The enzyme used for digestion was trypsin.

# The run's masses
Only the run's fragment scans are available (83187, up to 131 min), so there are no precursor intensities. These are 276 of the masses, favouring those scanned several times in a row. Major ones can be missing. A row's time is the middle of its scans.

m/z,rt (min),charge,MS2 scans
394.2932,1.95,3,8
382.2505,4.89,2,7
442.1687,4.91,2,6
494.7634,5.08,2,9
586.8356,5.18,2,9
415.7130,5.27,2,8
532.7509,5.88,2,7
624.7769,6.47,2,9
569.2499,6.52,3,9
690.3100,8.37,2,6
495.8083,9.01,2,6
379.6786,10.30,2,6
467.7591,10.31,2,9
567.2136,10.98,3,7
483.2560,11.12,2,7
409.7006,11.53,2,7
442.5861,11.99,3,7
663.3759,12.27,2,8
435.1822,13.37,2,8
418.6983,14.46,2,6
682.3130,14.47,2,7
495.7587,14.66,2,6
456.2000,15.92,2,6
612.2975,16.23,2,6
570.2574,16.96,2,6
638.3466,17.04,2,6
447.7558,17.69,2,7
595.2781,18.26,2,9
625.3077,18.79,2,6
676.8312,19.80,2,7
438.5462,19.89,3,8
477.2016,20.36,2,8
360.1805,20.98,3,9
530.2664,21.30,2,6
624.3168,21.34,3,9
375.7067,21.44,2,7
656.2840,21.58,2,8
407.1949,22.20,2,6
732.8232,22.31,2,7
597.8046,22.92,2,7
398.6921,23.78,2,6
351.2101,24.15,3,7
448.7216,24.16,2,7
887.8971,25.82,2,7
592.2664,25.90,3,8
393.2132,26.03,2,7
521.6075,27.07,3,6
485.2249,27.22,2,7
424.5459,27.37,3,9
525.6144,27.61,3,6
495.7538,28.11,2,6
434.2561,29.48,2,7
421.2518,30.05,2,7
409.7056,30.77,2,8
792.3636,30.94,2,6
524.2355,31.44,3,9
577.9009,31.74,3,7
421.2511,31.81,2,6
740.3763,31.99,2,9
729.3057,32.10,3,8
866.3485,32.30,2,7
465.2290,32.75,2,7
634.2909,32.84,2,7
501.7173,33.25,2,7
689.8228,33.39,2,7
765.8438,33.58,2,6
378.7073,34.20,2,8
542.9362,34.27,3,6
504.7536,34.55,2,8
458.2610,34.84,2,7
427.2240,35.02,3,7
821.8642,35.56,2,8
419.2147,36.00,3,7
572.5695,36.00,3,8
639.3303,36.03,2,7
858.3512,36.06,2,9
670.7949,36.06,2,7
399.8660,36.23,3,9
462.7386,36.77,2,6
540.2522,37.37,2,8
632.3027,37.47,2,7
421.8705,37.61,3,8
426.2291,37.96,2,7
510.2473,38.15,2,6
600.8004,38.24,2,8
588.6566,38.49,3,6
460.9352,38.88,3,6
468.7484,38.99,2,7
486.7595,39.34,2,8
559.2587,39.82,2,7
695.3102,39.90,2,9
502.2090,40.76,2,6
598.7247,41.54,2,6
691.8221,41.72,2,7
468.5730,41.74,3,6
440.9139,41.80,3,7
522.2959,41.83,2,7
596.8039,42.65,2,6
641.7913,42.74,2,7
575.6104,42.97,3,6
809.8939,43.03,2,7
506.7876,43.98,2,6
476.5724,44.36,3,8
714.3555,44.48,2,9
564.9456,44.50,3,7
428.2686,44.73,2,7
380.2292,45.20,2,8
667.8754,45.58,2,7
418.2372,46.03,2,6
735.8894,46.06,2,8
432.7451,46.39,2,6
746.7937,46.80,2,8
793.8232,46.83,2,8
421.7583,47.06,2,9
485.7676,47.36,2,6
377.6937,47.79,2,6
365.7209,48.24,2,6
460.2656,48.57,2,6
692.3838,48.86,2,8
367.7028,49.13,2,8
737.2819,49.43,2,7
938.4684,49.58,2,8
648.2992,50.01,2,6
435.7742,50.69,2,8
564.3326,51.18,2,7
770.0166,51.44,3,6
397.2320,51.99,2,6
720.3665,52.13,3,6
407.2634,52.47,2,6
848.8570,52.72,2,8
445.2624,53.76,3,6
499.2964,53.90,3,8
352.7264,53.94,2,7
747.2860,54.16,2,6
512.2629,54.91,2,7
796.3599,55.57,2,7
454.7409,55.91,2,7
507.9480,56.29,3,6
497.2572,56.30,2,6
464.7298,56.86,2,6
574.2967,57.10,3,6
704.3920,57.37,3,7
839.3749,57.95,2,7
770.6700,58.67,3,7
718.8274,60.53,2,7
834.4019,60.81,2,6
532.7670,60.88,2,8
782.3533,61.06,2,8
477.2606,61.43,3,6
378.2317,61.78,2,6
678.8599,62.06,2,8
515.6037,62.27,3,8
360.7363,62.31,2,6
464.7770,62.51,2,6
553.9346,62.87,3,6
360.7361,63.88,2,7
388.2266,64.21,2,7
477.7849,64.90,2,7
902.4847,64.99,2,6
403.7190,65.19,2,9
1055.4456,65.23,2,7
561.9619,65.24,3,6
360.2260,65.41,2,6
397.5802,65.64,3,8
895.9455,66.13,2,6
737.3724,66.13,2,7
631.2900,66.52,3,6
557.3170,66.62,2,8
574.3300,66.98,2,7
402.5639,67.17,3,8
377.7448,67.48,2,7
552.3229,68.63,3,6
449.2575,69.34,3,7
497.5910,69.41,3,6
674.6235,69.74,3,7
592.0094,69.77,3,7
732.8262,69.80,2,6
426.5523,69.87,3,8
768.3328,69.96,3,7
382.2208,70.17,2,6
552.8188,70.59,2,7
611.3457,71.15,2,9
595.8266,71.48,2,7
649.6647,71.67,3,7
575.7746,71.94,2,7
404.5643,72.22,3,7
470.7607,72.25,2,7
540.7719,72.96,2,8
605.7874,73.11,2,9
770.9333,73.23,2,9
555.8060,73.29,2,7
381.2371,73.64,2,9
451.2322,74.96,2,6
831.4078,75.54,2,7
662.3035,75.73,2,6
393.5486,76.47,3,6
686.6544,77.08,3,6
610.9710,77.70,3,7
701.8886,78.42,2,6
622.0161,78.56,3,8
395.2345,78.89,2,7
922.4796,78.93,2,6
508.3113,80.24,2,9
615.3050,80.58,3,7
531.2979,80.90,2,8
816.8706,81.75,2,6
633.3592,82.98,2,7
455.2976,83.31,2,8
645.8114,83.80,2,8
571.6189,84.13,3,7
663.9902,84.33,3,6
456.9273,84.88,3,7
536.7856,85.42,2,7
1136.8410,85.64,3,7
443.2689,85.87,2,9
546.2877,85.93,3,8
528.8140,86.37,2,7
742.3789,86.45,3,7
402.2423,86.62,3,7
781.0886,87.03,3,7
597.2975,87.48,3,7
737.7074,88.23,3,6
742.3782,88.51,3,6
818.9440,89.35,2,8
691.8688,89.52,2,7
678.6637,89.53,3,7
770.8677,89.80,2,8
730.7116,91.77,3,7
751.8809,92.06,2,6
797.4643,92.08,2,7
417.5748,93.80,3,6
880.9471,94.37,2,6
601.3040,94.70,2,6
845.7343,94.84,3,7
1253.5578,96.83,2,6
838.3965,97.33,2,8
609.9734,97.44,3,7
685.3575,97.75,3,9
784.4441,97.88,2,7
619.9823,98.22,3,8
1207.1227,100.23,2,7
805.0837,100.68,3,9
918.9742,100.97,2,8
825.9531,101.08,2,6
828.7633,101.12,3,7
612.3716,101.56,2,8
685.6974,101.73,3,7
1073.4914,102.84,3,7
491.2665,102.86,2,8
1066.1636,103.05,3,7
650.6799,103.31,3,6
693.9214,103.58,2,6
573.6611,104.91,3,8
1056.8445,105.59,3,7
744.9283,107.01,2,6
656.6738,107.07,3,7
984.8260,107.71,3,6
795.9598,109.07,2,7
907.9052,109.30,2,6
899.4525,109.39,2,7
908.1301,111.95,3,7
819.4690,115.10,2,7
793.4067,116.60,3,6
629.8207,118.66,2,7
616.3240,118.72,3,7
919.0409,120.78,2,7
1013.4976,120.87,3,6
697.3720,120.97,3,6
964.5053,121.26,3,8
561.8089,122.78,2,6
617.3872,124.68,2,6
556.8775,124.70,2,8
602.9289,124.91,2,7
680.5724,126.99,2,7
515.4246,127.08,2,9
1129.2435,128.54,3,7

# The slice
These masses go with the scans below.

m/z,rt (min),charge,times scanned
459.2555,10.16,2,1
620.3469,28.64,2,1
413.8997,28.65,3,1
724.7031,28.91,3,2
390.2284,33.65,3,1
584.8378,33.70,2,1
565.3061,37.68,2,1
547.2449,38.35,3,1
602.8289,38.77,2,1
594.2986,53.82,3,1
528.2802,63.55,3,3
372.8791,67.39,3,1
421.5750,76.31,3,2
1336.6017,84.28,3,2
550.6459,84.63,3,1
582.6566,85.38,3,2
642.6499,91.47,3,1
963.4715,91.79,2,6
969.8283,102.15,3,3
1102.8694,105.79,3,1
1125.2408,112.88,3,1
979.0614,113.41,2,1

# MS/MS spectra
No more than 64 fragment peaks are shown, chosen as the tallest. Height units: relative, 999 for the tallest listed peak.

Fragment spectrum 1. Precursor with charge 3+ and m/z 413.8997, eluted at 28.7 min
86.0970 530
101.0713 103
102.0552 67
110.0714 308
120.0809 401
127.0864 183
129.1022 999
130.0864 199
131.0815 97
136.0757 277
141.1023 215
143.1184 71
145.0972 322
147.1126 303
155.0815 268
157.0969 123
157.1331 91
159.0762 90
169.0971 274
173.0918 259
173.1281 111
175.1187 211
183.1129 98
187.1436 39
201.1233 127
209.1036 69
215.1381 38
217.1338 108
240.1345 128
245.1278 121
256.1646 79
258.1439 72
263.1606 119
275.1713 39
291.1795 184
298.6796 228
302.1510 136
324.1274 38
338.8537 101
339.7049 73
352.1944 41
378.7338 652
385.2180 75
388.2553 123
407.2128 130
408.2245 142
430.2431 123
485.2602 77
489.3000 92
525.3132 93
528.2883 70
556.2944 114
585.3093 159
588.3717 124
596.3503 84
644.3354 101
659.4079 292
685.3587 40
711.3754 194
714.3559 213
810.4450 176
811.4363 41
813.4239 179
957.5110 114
Fragment ions: y1 (147.1126); y2 (275.1713); y3 (388.2553); y4 (525.3132); y4++ (263.1606); y5 (596.3503); y5++ (298.6796); y6 (711.3754); y7 (810.4450); y8 (957.5110); y9+++ (352.1944); y10++ (556.2944); b4 (430.2431); b6 (644.3354); y1-H2O (129.1022); y1-NH3 (130.0864); y2-NH3 (258.1439); b2-NH3 (169.0971); p-NH3+++ (408.2245); internal-GPF (302.1510); internal-DAH (324.1274); immonium L/I (86.0970); immonium Q (101.0713); immonium H (110.0714); immonium F (120.0809)
Plausible peptides:
* KGPFVDAHLQK - 0.99

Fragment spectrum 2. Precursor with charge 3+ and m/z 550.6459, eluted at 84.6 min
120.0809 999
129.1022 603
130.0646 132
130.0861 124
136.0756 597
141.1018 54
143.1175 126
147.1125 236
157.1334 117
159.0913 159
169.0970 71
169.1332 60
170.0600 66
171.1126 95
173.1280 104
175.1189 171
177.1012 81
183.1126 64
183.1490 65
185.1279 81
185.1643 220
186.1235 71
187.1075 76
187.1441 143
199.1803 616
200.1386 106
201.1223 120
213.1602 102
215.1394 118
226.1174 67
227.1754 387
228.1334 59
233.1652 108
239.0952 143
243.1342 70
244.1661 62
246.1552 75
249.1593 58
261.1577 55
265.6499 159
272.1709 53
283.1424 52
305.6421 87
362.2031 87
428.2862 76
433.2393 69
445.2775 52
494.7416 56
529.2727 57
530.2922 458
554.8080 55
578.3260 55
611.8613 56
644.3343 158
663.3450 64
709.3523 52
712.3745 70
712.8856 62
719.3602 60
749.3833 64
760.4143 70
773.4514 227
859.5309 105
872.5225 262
Fragment ions: y1 (147.1125); y4 (362.2031); y5 (433.2393); y6 (530.2922); y6++ (265.6499); y7 (644.3343); y13++ (712.3745); b2 (227.1754); b7 (859.5309); y1-H2O (129.1022); y1-NH3 (130.0861); y2-H2O (200.1386); y2-NH3 (201.1223); y14-NH3++ (760.4143); a2 (199.1803); internal-PA-CO (141.1018); internal-PA (169.0970); internal-LV-CO (185.1643); internal-LV (213.1602); internal-LE-CO (215.1394); internal-PAG (226.1174); internal-LE (243.1342); immonium F (120.0809); immonium Y (136.0756)
Plausible peptides:
* ILVKLEYFNPAGSAK - 0.99

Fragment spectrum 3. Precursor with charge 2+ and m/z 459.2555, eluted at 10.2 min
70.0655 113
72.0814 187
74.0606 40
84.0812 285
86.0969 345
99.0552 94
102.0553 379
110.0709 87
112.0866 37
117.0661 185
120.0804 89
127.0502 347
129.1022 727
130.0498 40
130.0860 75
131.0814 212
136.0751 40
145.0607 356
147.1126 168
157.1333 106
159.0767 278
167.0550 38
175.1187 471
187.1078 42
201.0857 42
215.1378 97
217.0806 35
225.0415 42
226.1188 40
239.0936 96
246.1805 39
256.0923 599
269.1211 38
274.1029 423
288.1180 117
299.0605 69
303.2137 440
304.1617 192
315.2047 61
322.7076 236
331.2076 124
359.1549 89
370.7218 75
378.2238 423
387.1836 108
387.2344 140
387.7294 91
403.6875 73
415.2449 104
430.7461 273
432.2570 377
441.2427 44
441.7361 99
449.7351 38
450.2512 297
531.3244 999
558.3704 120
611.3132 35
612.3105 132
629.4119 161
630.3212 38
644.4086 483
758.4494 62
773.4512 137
Fragment ions: y1 (175.1187); y2 (303.2137); y3 (432.2570); y4 (531.3244); y5 (644.4086); y5++ (322.7076); y6 (773.4512); y7++ (430.7461); b2 (145.0607); b3 (274.1029); b4 (387.1836); y6-H2O++ (378.2238); b2-H2O (127.0502); b3-H2O (256.0923); a2 (117.0661); p-H2O++ (450.2512); internal-SE (217.0806); immonium V (72.0814); immonium K-NH3 (84.0812); immonium L/I (86.0969); immonium E (102.0553); immonium R-NH3 (112.0866)
Plausible peptides:
* GSEIVEKR - 0.98

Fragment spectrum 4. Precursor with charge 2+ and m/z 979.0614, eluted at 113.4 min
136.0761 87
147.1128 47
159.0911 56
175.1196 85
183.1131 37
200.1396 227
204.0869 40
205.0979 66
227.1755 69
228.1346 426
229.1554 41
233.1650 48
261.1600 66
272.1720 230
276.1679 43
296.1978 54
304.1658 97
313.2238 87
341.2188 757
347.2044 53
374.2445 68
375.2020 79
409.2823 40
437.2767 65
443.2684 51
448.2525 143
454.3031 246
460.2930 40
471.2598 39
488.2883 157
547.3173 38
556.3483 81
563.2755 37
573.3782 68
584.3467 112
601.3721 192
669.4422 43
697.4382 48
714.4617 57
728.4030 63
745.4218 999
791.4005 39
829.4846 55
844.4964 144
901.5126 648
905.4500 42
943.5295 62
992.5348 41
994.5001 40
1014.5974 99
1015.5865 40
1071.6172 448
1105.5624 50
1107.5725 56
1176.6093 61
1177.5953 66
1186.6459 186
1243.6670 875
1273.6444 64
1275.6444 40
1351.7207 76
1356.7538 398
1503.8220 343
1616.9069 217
Fragment ions: y1 (175.1196); y2 (276.1679); y3 (347.2044); y4 (448.2525); y5 (547.3173); y7 (745.4218); y8 (844.4964); y9 (901.5126); y10 (1014.5974); y11 (1071.6172); y12 (1186.6459); y13 (1243.6670); y14 (1356.7538); y15 (1503.8220); y16 (1616.9069); b2 (228.1346); b3 (341.2188); b4 (454.3031); b5 (601.3721); b6 (714.4617); b9 (943.5295); b4-NH3 (437.2767); b5-NH3 (584.3467); a2 (200.1396); a3 (313.2238); a5 (573.3782); internal-LI (227.1755); internal-LF-CO (233.1650); internal-LF (261.1600); internal-ILF (374.2445)
Plausible peptides:
* NLILFLGDGLGVPTVTATR - 0.99

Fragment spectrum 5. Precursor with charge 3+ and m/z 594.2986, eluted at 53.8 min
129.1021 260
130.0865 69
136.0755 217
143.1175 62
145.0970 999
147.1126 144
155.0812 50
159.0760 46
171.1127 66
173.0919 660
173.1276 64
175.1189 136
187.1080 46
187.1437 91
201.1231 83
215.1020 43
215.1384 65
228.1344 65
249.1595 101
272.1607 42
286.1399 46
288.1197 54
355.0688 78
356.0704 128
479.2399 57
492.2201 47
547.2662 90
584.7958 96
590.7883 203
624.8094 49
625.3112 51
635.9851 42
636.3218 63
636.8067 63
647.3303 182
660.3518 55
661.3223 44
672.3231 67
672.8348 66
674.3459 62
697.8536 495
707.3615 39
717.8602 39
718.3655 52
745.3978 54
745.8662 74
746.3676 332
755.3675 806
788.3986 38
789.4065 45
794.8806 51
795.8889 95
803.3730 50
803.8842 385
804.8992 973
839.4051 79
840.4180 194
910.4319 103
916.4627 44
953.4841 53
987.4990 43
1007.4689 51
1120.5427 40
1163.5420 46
Fragment ions: y1 (175.1189); y9++ (590.7883); y10++ (647.3303); y11++ (697.8536); y12++ (755.3675); y13++ (804.8992); y14++ (840.4180); b2 (173.0919); b3 (272.1607); b14++ (803.8842); y9-NH3 (1163.5420); y12-H2O++ (746.3676); y13-H2O++ (795.8889); b2-H2O (155.0812); b14-H2O++ (794.8806); a2 (145.0970); internal-AV-CO (143.1175); internal-AV (171.1127); internal-LS-CO (173.1276); internal-VD-CO (187.1080); internal-TL-CO (187.1437); internal-LS (201.1231); internal-VD (215.1020); internal-TL (215.1384); internal-AVD (286.1399); immonium Y (136.0755)
Plausible peptides:
* TAVDTLSYNENEIRR - 0.99

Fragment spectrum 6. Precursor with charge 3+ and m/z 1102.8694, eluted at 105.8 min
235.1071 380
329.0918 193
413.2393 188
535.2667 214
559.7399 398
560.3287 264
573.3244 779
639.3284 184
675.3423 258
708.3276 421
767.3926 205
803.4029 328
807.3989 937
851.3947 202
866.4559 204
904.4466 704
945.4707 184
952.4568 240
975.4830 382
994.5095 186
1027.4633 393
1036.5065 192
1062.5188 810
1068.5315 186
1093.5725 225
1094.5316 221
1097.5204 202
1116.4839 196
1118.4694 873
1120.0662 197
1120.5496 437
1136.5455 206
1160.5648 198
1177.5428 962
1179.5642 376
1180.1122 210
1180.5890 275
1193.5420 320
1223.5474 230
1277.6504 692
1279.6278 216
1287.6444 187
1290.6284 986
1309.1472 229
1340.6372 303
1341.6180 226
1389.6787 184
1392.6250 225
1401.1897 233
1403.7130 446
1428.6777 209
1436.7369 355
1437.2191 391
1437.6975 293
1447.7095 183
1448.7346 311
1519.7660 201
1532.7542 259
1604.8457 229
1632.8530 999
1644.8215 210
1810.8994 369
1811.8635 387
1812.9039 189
Fragment ions: y6 (675.3423); y7 (803.4029); y8 (904.4466); y9 (975.4830); y10 (1062.5188); y11 (1177.5428); y12 (1290.6284); y13 (1403.7130); y14 (1532.7542); y18++ (994.5095); y26++ (1401.1897); b2 (235.1071); y24-H2O++ (1277.6504); b11-NH3 (1116.4839); b14-H2O (1428.6777)
Plausible peptides:
* AYAQANDTINAANKQAQEILDSATQDANSIR isolated at M+1 - 0.30
* AYAQANDTINAAN[+0.9840]KQAQEILDSATQDANSIR - 0.20
* AYAQAN[+0.9840]DTINAANKQAQEILDSATQDANSIR - 0.15
* AYAQANDTIN[+0.9840]AANKQAQEILDSATQDANSIR - 0.10

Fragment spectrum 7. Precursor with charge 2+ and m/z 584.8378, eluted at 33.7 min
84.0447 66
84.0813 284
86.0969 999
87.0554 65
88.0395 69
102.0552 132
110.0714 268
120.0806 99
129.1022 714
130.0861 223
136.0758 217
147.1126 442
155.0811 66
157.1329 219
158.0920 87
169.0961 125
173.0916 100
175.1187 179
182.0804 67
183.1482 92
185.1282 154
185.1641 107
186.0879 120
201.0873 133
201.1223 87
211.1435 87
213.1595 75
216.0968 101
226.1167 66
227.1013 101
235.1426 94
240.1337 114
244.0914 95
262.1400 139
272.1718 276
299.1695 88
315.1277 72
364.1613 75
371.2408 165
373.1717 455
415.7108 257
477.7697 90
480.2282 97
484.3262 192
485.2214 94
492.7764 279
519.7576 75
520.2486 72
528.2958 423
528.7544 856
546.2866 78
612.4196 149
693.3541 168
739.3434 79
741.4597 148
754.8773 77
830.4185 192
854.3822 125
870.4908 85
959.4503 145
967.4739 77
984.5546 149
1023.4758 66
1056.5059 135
Fragment ions: y1 (175.1187); y2 (272.1718); y3 (371.2408); y4 (484.3262); y5 (612.4196); y6 (741.4597); y8 (984.5546); y8++ (492.7764); y9++ (528.2958); b2 (185.1282); b3 (299.1695); y1-NH3 (158.0920); a2 (157.1329); internal-ANE (315.1277); immonium E-H2O (84.0447); immonium K-NH3 (84.0813); immonium L/I (86.0969); immonium N (87.0554); immonium E (102.0552)
Plausible peptides:
* IANEEKLVPR - 0.99

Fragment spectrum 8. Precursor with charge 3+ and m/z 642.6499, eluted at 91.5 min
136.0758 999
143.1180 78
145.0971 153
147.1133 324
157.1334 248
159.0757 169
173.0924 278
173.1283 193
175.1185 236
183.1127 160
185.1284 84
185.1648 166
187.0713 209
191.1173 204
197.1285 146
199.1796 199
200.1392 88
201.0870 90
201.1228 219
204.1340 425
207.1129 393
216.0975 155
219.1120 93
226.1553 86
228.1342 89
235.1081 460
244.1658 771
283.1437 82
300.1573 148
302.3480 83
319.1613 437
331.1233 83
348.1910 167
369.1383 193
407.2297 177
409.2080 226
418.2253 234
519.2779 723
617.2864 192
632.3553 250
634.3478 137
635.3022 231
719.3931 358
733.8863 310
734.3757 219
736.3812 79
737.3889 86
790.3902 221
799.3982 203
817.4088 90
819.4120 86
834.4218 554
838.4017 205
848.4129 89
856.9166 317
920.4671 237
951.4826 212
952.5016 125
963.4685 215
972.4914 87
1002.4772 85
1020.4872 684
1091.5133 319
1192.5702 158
Fragment ions: y1 (147.1133); y2 (204.1340); y3 (319.1613); y4 (418.2253); y5 (519.2779); y6 (632.3553); y7 (719.3931); y8 (834.4218); y10 (1020.4872); y11 (1091.5133); y12 (1192.5702); b2 (235.1081); b3 (348.1910); b6 (635.3022); b7 (734.3757); b10 (963.4685); y10-H2O (1002.4772); b6-H2O (617.2864); b8-H2O (817.4088); a2 (207.1129); internal-TA-CO (145.0971); internal-AL-CO (157.1334); internal-AD-CO (159.0757); internal-TA (173.0924); internal-TV-CO (173.1283); internal-TV-H2O (183.1127); internal-AL (185.1284); internal-AD (187.0713); internal-TV (201.1228); internal-LAD (300.1573); immonium Y (136.0758)
Plausible peptides:
* YALADTVTAGEDSITVDGK - 0.99

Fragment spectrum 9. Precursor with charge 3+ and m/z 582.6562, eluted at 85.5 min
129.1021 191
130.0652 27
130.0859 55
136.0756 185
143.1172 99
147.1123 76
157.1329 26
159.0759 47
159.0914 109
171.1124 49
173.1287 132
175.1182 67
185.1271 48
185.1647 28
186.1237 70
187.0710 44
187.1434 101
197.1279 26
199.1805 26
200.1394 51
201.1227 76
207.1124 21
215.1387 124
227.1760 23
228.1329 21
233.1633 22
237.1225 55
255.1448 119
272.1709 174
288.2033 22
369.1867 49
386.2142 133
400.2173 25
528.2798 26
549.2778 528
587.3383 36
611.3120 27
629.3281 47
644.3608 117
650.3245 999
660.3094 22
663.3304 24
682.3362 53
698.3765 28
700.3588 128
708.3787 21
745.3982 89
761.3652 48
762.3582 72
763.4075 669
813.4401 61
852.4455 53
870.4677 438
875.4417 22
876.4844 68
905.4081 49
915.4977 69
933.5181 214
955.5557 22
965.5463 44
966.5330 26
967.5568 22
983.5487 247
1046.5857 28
Fragment ions: y1 (175.1182); y2 (272.1709); y3 (386.2142); y4 (549.2778); y5 (650.3245); y6 (763.4075); y7 (876.4844); y8 (933.5181); y9 (1046.5857); b2 (186.1237); b4 (400.2173); b5 (528.2798); b6 (629.3281); b7 (700.3588); b8 (813.4401); b9 (870.4677); b10 (983.5487); y2-NH3 (255.1448); y3-NH3 (369.1867); y6-H2O (745.3982); y8-H2O (915.4977); b6-H2O (611.3120); b9-H2O (852.4455); b10-H2O (965.5463); b10-NH3 (966.5330); a10 (955.5557); internal-LG-CO (143.1172); internal-AL-CO (157.1329); internal-LG (171.1124); internal-AL (185.1271); internal-LT-CO (187.1434); internal-LT-H2O (197.1279); internal-IL-CO (199.1805); internal-VQ-CO (200.1394); internal-LT (215.1387); internal-IL (227.1760); internal-VQ (228.1329); immonium Y (136.0756)
Plausible peptides:
* GKDVQTALGILTYNPR - 0.98

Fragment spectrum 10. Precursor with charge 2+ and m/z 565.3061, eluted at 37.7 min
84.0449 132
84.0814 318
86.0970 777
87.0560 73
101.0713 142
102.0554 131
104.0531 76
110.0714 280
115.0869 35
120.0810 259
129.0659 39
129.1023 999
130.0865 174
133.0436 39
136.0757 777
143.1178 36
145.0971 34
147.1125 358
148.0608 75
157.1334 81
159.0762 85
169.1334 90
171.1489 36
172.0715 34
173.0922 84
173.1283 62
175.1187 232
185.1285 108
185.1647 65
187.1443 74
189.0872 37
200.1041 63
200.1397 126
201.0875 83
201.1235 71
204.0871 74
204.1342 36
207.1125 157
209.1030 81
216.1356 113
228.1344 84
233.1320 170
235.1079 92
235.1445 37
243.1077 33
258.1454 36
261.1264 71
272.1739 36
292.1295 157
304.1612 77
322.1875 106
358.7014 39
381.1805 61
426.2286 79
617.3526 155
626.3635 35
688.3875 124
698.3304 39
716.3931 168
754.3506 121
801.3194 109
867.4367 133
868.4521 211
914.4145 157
Fragment ions: none made
Plausible peptides: not identified

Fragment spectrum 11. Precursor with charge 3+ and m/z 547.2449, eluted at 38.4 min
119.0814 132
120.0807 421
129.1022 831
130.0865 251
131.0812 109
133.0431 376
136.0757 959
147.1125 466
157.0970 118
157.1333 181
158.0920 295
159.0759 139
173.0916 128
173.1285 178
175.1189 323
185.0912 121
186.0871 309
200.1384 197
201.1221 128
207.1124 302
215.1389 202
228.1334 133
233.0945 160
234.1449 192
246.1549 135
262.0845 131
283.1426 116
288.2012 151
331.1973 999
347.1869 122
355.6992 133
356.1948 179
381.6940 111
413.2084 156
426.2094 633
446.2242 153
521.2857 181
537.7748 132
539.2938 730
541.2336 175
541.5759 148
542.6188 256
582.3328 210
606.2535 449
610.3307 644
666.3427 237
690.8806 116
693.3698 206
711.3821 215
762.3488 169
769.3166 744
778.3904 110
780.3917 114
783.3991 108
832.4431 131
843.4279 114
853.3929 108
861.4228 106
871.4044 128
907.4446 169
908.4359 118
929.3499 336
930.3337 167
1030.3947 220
Fragment ions: y1 (147.1125); y2 (234.1449); y3 (331.1973); y4 (446.2242); y5 (606.2535); y6 (769.3166); y7 (929.3499); y8 (1030.3947); b4 (426.2094); b5 (539.2938); b6 (610.3307); b7 (711.3821); b7++ (356.1948); b8 (871.4044); y1-H2O (129.1022); y1-NH3 (130.0865); y3-H2O++ (157.0970); b5-H2O (521.2857); b7-H2O (693.3698); b7-H2O++ (347.1869); b8-H2O (853.3929); a6 (582.3328); internal-AT (173.0916); internal-PS (185.0912); internal-TC[+57.0215] (262.0845); immonium C(cam) (133.0431); immonium Y (136.0757)
Plausible peptides:
* RPGDIATC[+57.0215]YC[+57.0215]DPSK - 0.99

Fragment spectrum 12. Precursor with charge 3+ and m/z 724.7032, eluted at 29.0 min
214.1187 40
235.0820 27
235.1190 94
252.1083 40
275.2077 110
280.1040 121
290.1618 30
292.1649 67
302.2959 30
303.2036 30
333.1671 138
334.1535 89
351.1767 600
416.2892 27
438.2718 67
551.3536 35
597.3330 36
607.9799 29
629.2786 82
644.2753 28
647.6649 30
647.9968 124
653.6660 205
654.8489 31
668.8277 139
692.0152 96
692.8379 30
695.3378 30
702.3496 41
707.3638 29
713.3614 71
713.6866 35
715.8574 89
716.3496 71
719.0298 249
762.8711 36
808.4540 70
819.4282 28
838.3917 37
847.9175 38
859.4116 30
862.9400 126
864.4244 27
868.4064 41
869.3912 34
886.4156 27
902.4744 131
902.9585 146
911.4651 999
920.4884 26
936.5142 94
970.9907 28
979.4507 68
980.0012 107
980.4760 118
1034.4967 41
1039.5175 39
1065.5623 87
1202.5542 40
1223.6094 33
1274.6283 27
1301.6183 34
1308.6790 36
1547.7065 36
Fragment ions: y2 (275.2077); y3 (438.2718); y4 (551.3536); y6 (808.4540); y7 (936.5142); y8 (1065.5623); y9++ (597.3330); y10 (1308.6790); y10++ (654.8489); y12++ (762.8711); y13++ (819.4282); y14++ (862.9400); y15++ (911.4651); y15+++ (607.9799); y16++ (980.0012); y16+++ (653.6660); b2 (214.1187); b3 (351.1767); b8 (864.4244); b9 (979.4507); y15-H2O++ (902.4744); y15-NH3++ (902.9585); y16-H2O++ (970.9907); b3-H2O (333.1671); b3-NH3 (334.1535); b15-NH3++ (859.4116); p-NH3+++ (719.0298); internal-HP (235.1190); internal-NH (252.1083); internal-YK (292.1649); internal-PSISED (629.2786)
Plausible peptides:
* VNHPSISEDKEQQELYKK - 0.99

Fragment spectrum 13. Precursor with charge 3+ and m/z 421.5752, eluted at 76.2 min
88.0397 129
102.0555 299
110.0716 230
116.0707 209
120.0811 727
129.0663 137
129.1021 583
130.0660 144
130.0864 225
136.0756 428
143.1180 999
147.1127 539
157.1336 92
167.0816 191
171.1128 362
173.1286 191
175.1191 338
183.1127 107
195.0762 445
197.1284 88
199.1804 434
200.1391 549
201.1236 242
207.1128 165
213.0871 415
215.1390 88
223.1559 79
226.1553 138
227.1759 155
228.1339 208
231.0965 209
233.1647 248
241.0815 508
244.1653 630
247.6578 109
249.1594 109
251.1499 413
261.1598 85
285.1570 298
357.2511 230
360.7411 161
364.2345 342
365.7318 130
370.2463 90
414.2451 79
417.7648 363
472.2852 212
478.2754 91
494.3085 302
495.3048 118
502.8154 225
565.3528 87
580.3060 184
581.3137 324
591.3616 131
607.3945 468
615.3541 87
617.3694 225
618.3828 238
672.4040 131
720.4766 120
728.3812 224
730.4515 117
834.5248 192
Fragment ions: y1 (147.1127); y2 (244.1653); y3 (357.2511); y4 (494.3085); y4++ (247.6578); y5 (607.3945); y6 (720.4766); y6++ (360.7411); y7 (834.5248); y7++ (417.7648); y9++ (502.8154); y1-H2O (129.1021); y1-NH3 (130.0864); y2-H2O (226.1553); b2-H2O (241.0815); a1 (102.0555); a2 (231.0965); internal-GLN (285.1570); internal-IIH (364.2345); internal-NIIH (478.2754); immonium H (110.0716)
Plausible peptides:
* EEGLNIIHLPK - 0.99

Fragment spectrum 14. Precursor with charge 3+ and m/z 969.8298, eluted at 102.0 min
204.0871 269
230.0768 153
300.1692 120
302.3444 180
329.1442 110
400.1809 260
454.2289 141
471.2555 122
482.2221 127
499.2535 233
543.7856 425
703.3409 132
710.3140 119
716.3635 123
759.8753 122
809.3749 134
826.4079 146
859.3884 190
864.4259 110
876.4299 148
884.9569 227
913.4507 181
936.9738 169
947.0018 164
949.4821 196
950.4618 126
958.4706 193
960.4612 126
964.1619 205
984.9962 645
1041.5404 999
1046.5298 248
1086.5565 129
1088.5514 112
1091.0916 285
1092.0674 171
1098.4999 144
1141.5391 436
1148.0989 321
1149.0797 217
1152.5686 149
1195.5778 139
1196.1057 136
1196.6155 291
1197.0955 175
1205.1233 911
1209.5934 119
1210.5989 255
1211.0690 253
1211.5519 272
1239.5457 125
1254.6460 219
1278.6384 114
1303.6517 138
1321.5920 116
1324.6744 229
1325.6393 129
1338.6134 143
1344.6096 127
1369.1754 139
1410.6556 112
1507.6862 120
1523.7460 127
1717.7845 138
Fragment ions: y6 (716.3635); y9 (1086.5565); y9++ (543.7856); y12++ (703.3409); y13++ (759.8753); y15++ (884.9569); y16++ (949.4821); y17++ (984.9962); y18++ (1041.5404); y19++ (1091.0916); y20++ (1148.0989); y21++ (1205.1233); y22++ (1254.6460); y24++ (1369.1754); b4 (400.1809); b5 (499.2535); b8 (826.4079); y15-NH3++ (876.4299); y21-H2O++ (1196.1057); y21-NH3++ (1196.6155); b5-NH3 (482.2221); b7-NH3 (710.3140); b8-NH3 (809.3749); a5 (471.2555); p-NH3+++ (964.1619); internal-DN (230.0768); internal-VDN (329.1442)
Plausible peptides:
* AVDNVNNVIAEHIIGFDVRDQQGIDR - 0.99

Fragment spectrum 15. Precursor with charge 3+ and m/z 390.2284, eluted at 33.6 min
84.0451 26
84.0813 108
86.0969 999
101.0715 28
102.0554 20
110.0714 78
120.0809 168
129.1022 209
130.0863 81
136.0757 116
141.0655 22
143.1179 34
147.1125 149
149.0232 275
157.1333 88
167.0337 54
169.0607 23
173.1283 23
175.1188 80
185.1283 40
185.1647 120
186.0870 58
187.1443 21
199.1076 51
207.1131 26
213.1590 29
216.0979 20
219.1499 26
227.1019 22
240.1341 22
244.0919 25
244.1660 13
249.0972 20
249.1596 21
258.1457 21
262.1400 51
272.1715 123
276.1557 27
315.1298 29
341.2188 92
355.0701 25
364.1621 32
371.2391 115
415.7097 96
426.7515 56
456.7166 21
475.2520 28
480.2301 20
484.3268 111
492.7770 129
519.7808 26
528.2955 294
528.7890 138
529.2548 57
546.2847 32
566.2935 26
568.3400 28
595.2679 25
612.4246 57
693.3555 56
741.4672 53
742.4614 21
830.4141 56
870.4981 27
Same neutral mass as scan 7, in a different charge state and at about the same time. Recurring here: scan 7's y1, y2, y3, y4, y5, y6, y8++ and y9++.
Fragment ions: y1 (175.1188); y2 (272.1715); y3 (371.2391); y4 (484.3268); y5 (612.4246); y6 (741.4672); y7 (870.4981); y8++ (492.7770); y9++ (528.2955); b2 (185.1283); y7-H2O++ (426.7515); y9-NH3++ (519.7808); a2 (157.1333); internal-LV-CO (185.1647); internal-AN (186.0870); internal-LV (213.1590); internal-NE-CO (216.0979); internal-EK-H2O (240.1341); internal-NE (244.0919); internal-EK (258.1457); internal-ANE (315.1298); immonium E-H2O (84.0451); immonium K-NH3 (84.0813); immonium L/I (86.0969); immonium E (102.0554)
Plausible peptides:
* IANEEKLVPR - 0.99
Likely interfering peptide: IPEHFANVDK, 3+, precursor 390.54. Ions: y1 (147.1125); y2 (262.1400); y4 (475.2520); y5 (546.2847); y6 (693.3555); y7 (830.4141)

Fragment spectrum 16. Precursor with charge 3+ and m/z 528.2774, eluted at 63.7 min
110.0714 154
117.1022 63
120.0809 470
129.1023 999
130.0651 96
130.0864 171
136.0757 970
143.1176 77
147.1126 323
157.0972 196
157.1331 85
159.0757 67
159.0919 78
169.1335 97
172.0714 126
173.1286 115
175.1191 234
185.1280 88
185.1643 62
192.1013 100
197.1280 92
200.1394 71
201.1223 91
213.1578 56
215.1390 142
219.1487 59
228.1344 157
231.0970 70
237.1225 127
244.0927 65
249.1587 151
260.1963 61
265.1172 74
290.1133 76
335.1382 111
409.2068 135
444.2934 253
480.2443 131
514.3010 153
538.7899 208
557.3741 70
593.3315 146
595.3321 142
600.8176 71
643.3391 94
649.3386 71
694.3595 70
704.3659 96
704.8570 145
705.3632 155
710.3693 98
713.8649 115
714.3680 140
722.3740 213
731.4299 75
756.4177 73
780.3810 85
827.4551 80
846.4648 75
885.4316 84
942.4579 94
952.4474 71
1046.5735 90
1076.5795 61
Fragment ions: y1 (175.1191); y4 (444.2934); y5 (557.3741); y7 (731.4299); y8 (846.4648); y10 (1046.5735); y13++ (649.3386); y14++ (713.8649); b2 (157.0972); b15++ (704.8570); y14-NH3++ (705.3632); a2 (129.1023); internal-EGG (244.0927); immonium H (110.0714); y14++ M+1 (714.3680)
Plausible peptides:
* GVEGGHSIDSSLGVLR - 0.99

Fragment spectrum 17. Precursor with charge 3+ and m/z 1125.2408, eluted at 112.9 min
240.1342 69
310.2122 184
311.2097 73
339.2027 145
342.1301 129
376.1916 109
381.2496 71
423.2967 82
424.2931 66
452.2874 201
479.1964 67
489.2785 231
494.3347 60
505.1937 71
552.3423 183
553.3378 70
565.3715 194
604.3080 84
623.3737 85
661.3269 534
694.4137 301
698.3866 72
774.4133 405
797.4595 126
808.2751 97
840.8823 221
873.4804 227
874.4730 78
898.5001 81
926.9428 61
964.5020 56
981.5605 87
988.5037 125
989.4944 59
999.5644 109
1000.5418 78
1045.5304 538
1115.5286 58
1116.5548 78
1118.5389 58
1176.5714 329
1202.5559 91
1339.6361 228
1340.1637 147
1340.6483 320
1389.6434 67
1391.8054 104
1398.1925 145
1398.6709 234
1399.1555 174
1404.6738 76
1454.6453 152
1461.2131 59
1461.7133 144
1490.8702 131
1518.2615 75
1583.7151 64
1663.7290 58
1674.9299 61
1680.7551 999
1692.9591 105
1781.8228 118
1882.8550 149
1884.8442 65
Fragment ions: y3 (376.1916); y4 (489.2785); y5 (604.3080); y6 (661.3269); y7 (774.4133); y8 (873.4804); y9 (988.5037); y10 (1045.5304); y11 (1176.5714); y12 (1339.6361); y13 (1454.6453); y14 (1583.7151); y15 (1680.7551); y15++ (840.8823); y16 (1781.8228); y17 (1882.8550); y24++ (1340.1637); y25++ (1404.6738); y26++ (1461.2131); b3 (240.1342); b4 (339.2027); b5 (452.2874); b6 (565.3715); b7 (694.4137); b13 (1391.8054); b14 (1490.8702); b16 (1692.9591); y15-NH3 (1663.7290); b12-NH3++ (623.3737); b16-H2O (1674.9299); a4 (311.2097); a5 (424.2931); internal-PVL (310.2122); internal-PED (342.1301); internal-APVL (381.2496); internal-PVLL (423.2967); internal-PEDY (505.1937); internal-PVLLE (552.3423); internal-PIMKVE (698.3866); y12 M+1 (1340.6483); y26++ M+1 (1461.7133)
Plausible peptides:
* AAPVLLEPIMKVEVTTPEDYMGDVIGDINSR isolated at M+1 - 0.99

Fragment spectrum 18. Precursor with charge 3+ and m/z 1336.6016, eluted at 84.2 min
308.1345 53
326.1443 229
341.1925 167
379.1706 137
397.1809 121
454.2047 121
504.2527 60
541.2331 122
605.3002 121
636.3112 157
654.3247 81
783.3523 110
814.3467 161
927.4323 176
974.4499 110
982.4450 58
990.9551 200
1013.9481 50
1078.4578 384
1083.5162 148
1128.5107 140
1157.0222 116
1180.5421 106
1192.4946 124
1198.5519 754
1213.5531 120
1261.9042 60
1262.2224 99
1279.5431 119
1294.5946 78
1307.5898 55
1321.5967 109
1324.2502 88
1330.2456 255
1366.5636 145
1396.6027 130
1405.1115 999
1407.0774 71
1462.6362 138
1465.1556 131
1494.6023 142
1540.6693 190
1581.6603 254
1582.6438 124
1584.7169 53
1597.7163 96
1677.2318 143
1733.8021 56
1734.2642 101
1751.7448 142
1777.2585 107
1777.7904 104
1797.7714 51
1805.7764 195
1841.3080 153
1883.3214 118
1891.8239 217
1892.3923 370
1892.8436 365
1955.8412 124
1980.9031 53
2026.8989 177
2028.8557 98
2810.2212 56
Fragment ions: y3 (341.1925); y4 (504.2527); y5 (605.3002); y9 (1078.4578); y10 (1192.4946); y11 (1279.5431); y12 (1366.5636); y14 (1494.6023); y15 (1581.6603); y17 (1751.7448); y19 (1955.8412); y20 (2026.8989); y20++ (1013.9481); y26++ (1405.1115); y27++ (1462.6362); y29++ (1540.6693); y31++ (1677.2318); y32++ (1733.8021); y34++ (1805.7764); y35++ (1841.3080); y36++ (1891.8239); b3 (326.1443); b4 (397.1809); b5 (454.2047); b6 (541.2331); b7 (654.3247); b8 (814.3467); b9 (927.4323); b11 (1083.5162); b12 (1198.5519); b18 (1980.9031); b18++ (990.9551); b21++ (1128.5107); b22++ (1157.0222); b23++ (1213.5531); b29++ (1465.1556); y26-NH3++ (1396.6027); y36-NH3++ (1883.3214); b3-H2O (308.1345); b4-H2O (379.1706); b7-H2O (636.3112); b12-H2O (1180.5421); b18-NH3++ (982.4450); b31-H2O++ (1584.7169); p-H2O+++ (1330.2456); internal-PNRNWD (783.3523)
Plausible peptides:
* SHTAGSLC[+57.0215]IGVDPNRNWDAGFGLSGASSNPC[+57.0215]SETYHGK isolated at M+1 - 0.99

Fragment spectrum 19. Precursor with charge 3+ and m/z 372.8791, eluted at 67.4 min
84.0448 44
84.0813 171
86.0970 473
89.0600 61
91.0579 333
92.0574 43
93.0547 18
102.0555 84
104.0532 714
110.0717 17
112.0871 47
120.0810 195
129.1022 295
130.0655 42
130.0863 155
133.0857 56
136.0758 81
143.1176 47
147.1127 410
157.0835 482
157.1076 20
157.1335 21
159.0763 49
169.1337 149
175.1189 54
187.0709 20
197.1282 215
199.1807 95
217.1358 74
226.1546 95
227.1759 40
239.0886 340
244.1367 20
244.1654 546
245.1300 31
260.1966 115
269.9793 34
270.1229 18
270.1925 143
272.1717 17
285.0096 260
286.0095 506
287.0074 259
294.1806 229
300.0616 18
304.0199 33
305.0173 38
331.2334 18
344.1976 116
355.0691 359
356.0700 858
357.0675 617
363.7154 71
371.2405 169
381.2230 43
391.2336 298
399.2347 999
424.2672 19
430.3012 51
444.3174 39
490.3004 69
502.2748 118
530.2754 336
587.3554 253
Fragment ions: y1 (147.1127); y2 (244.1654); y3 (391.2336); y4 (490.3004); y5 (587.3554); y5++ (294.1806); b2 (270.1925); b3 (399.2347); b4 (530.2754); y1-H2O (129.1022); y1-NH3 (130.0863); y2-H2O (226.1546); b3-H2O (381.2230); a3 (371.2405); internal-PV-CO (169.1337); internal-PV (197.1282); internal-FP (245.1300); internal-PVF (344.1976); immonium E-H2O (84.0448); immonium K-NH3 (84.0813); immonium L/I (86.0970); immonium E (102.0555); immonium M (104.0532); immonium R-NH3 (112.0871); immonium F (120.0810)
Plausible peptides:
* RLEMPVFPK - 0.99

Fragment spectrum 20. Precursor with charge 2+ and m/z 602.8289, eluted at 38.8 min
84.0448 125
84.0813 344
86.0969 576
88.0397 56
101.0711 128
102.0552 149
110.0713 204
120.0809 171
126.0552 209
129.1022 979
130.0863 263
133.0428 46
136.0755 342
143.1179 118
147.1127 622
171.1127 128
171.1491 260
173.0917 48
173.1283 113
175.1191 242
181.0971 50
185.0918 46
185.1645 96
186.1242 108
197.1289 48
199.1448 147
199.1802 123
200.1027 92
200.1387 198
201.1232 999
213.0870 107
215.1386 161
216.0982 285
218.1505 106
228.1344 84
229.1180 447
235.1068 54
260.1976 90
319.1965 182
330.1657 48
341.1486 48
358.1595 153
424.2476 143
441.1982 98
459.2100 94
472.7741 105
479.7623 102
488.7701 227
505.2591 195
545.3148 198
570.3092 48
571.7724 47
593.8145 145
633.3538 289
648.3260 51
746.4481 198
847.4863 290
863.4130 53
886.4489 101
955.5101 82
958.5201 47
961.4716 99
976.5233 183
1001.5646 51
Fragment ions: y1 (147.1127); y2 (218.1505); y3 (319.1965); y5 (505.2591); y6 (633.3538); y7 (746.4481); y8 (847.4863); y8++ (424.2476); y9 (976.5233); y9++ (488.7701); y10++ (545.3148); b2 (229.1180); b3 (358.1595); b4 (459.2100); b8 (886.4489); y1-H2O (129.1022); y1-NH3 (130.0863); y2-H2O (200.1387); y9-H2O (958.5201); y9-H2O++ (479.7623); b4-H2O (441.1982); a1 (88.0397); a2 (201.1232); a3 (330.1657); p-H2O++ (593.8145); internal-TA (173.0917); internal-TL-H2O (197.1289); internal-TL (215.1386); immonium E-H2O (84.0448); immonium K-NH3 (84.0813); immonium L/I (86.0969); immonium E (102.0552)
Plausible peptides:
* DLETLKADTAK - 0.90

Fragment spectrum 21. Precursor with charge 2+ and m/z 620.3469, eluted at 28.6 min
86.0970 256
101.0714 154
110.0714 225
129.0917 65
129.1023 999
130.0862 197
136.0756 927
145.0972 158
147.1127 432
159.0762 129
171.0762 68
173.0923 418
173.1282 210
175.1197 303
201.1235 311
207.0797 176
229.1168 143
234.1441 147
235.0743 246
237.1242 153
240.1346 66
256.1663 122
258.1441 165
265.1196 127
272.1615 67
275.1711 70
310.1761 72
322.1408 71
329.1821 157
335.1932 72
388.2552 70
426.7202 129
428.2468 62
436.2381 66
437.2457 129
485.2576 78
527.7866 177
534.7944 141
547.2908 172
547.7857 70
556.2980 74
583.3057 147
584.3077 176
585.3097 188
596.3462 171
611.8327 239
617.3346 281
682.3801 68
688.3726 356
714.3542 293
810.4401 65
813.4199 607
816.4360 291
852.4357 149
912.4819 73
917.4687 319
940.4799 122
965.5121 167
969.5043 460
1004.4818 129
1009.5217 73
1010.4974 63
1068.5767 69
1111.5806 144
Same neutral mass as scan 1, at another charge and at about the same time. The peaks in common include that scan's y1, y2, y3, y5, y7 and y10++.
Fragment ions: y1 (147.1127); y2 (275.1711); y3 (388.2552); y5 (596.3462); y7 (810.4401); y9++ (527.7866); y10 (1111.5806); y10++ (556.2980); b8 (852.4357); b8++ (426.7202); b9 (965.5121); b10++ (547.2908); y1-H2O (129.1023); y1-NH3 (130.0862); y2-NH3 (258.1441); y8-NH3 (940.4799); y10-NH3++ (547.7857); p-NH3++ (611.8327); immonium L/I (86.0970); immonium Q (101.0714); immonium H (110.0714)
Plausible peptides:
* KGPFVDAHLQK - 0.99
Likely interfering peptide: M[+15.9949]SSSM[+15.9949]VFTTSK, 2+, precursor 619.28. Ions: y2 (234.1441); b2 (235.0743); y3 (335.1932); y4 (436.2381); y5 (583.3057); y6 (682.3801)

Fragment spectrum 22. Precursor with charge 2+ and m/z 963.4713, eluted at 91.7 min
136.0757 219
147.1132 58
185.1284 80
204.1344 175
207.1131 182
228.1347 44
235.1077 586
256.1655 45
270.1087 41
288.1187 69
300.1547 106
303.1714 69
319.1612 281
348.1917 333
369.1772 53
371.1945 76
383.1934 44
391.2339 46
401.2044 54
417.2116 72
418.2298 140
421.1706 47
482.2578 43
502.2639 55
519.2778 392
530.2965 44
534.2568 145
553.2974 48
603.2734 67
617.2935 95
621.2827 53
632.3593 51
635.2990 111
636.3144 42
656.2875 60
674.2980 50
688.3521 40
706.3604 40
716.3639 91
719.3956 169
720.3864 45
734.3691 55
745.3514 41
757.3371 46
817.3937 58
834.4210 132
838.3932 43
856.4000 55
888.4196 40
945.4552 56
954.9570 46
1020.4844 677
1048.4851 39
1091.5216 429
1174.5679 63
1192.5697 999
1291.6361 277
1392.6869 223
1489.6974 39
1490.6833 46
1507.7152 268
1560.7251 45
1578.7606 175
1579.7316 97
The same neutral mass as scan 8, in a different charge state and at about the same time. Recurring here: scan 8's y4, y5, y6, y7, y8, y10, y11 and y12.
Fragment ions: y1 (147.1132); y2 (204.1344); y3 (319.1612); y4 (418.2298); y5 (519.2778); y6 (632.3593); y7 (719.3956); y8 (834.4210); y10 (1020.4844); y11 (1091.5216); y12 (1192.5697); y13 (1291.6361); y14 (1392.6869); y15 (1507.7152); y16 (1578.7606); b2 (235.1077); b3 (348.1917); b5 (534.2568); b6 (635.2990); b7 (734.3691); y4-NH3 (401.2044); y12-H2O (1174.5679); y15-H2O (1489.6974); y15-H2O++ (745.3514); b6-H2O (617.2935); b7-H2O (716.3639); a2 (207.1131); p-NH3++ (954.9570); internal-AL (185.1284); internal-ALA (256.1655); internal-ADT-H2O (270.1087); internal-ADT (288.1187); internal-LAD (300.1547); internal-ALAD (371.1945); immonium Y (136.0757)
Plausible peptides:
* YALADTVTAGEDSITVDGK - 0.99

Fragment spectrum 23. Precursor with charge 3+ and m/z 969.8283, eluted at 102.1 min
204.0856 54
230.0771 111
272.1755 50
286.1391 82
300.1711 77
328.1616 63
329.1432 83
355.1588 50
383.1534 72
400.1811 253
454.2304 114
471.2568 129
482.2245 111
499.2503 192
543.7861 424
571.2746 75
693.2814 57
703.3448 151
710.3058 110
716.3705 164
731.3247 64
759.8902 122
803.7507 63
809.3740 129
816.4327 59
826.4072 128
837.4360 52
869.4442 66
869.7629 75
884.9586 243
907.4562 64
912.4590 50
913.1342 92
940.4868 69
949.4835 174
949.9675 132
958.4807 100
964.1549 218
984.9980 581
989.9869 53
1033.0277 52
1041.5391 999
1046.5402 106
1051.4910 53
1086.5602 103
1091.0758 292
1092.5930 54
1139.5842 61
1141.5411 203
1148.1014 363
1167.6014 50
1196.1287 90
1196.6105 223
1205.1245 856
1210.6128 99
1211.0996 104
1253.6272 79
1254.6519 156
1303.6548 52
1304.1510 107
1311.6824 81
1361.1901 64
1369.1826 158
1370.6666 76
Same precursor as scan 14 and at about the same time. Recurring here: scan 14's y16++, y17++, y18++, y19++, y20++, y21++, y22++ and y24++.
Fragment ions: y6 (716.3705); y9 (1086.5602); y9++ (543.7861); y12++ (703.3448); y13++ (759.8902); y14++ (816.4327); y15++ (884.9586); y16++ (949.4835); y17++ (984.9980); y18++ (1041.5391); y19++ (1091.0758); y20++ (1148.1014); y21++ (1205.1245); y22++ (1254.6519); y23++ (1311.6824); y24++ (1369.1826); b3 (286.1391); b4 (400.1811); b5 (499.2503); b8 (826.4072); b11 (1139.5842); y5-NH3 (571.2746); y16-H2O++ (940.4868); y18-NH3++ (1033.0277); y21-H2O++ (1196.1287); y21-NH3++ (1196.6105); b4-NH3 (383.1534); b5-NH3 (482.2245); b7-NH3 (710.3058); b8-NH3 (809.3740); a5 (471.2568); p-NH3+++ (964.1549); internal-DN (230.0771); internal-NVN (328.1616); internal-VDN (329.1432)
Plausible peptides:
* AVDNVNNVIAEHIIGFDVRDQQGIDR - 0.99

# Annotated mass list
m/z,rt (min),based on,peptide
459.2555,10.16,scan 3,GSEIVEKR
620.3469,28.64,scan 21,KGPFVDAHLQK
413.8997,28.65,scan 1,KGPFVDAHLQK
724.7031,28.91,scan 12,VNHPSISEDKEQQELYKK
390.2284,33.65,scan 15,IANEEKLVPR
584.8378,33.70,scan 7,IANEEKLVPR
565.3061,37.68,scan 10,unlabelled
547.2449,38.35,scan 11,RPGDIATC[+57.0215]YC[+57.0215]DPSK
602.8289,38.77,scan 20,DLETLKADTAK
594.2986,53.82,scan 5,TAVDTLSYNENEIRR
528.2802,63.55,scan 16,GVEGGHSIDSSLGVLR
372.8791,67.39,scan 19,RLEMPVFPK
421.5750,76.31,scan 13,EEGLNIIHLPK
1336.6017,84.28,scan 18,SHTAGSLC[+57.0215]IGVDPNRNWDAGFGLSGASSNPC[+57.0215]SETYHGK isolated at M+1
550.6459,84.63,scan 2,ILVKLEYFNPAGSAK
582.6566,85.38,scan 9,GKDVQTALGILTYNPR
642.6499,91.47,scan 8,YALADTVTAGEDSITVDGK
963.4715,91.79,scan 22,YALADTVTAGEDSITVDGK
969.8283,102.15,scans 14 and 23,AVDNVNNVIAEHIIGFDVRDQQGIDR
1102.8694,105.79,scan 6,AYAQANDTINAANKQAQEILDSATQDANSIR isolated at M+1 (only a guess)
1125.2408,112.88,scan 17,AAPVLLEPIMKVEVTTPEDYMGDVIGDINSR isolated at M+1
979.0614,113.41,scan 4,NLILFLGDGLGVPTVTATR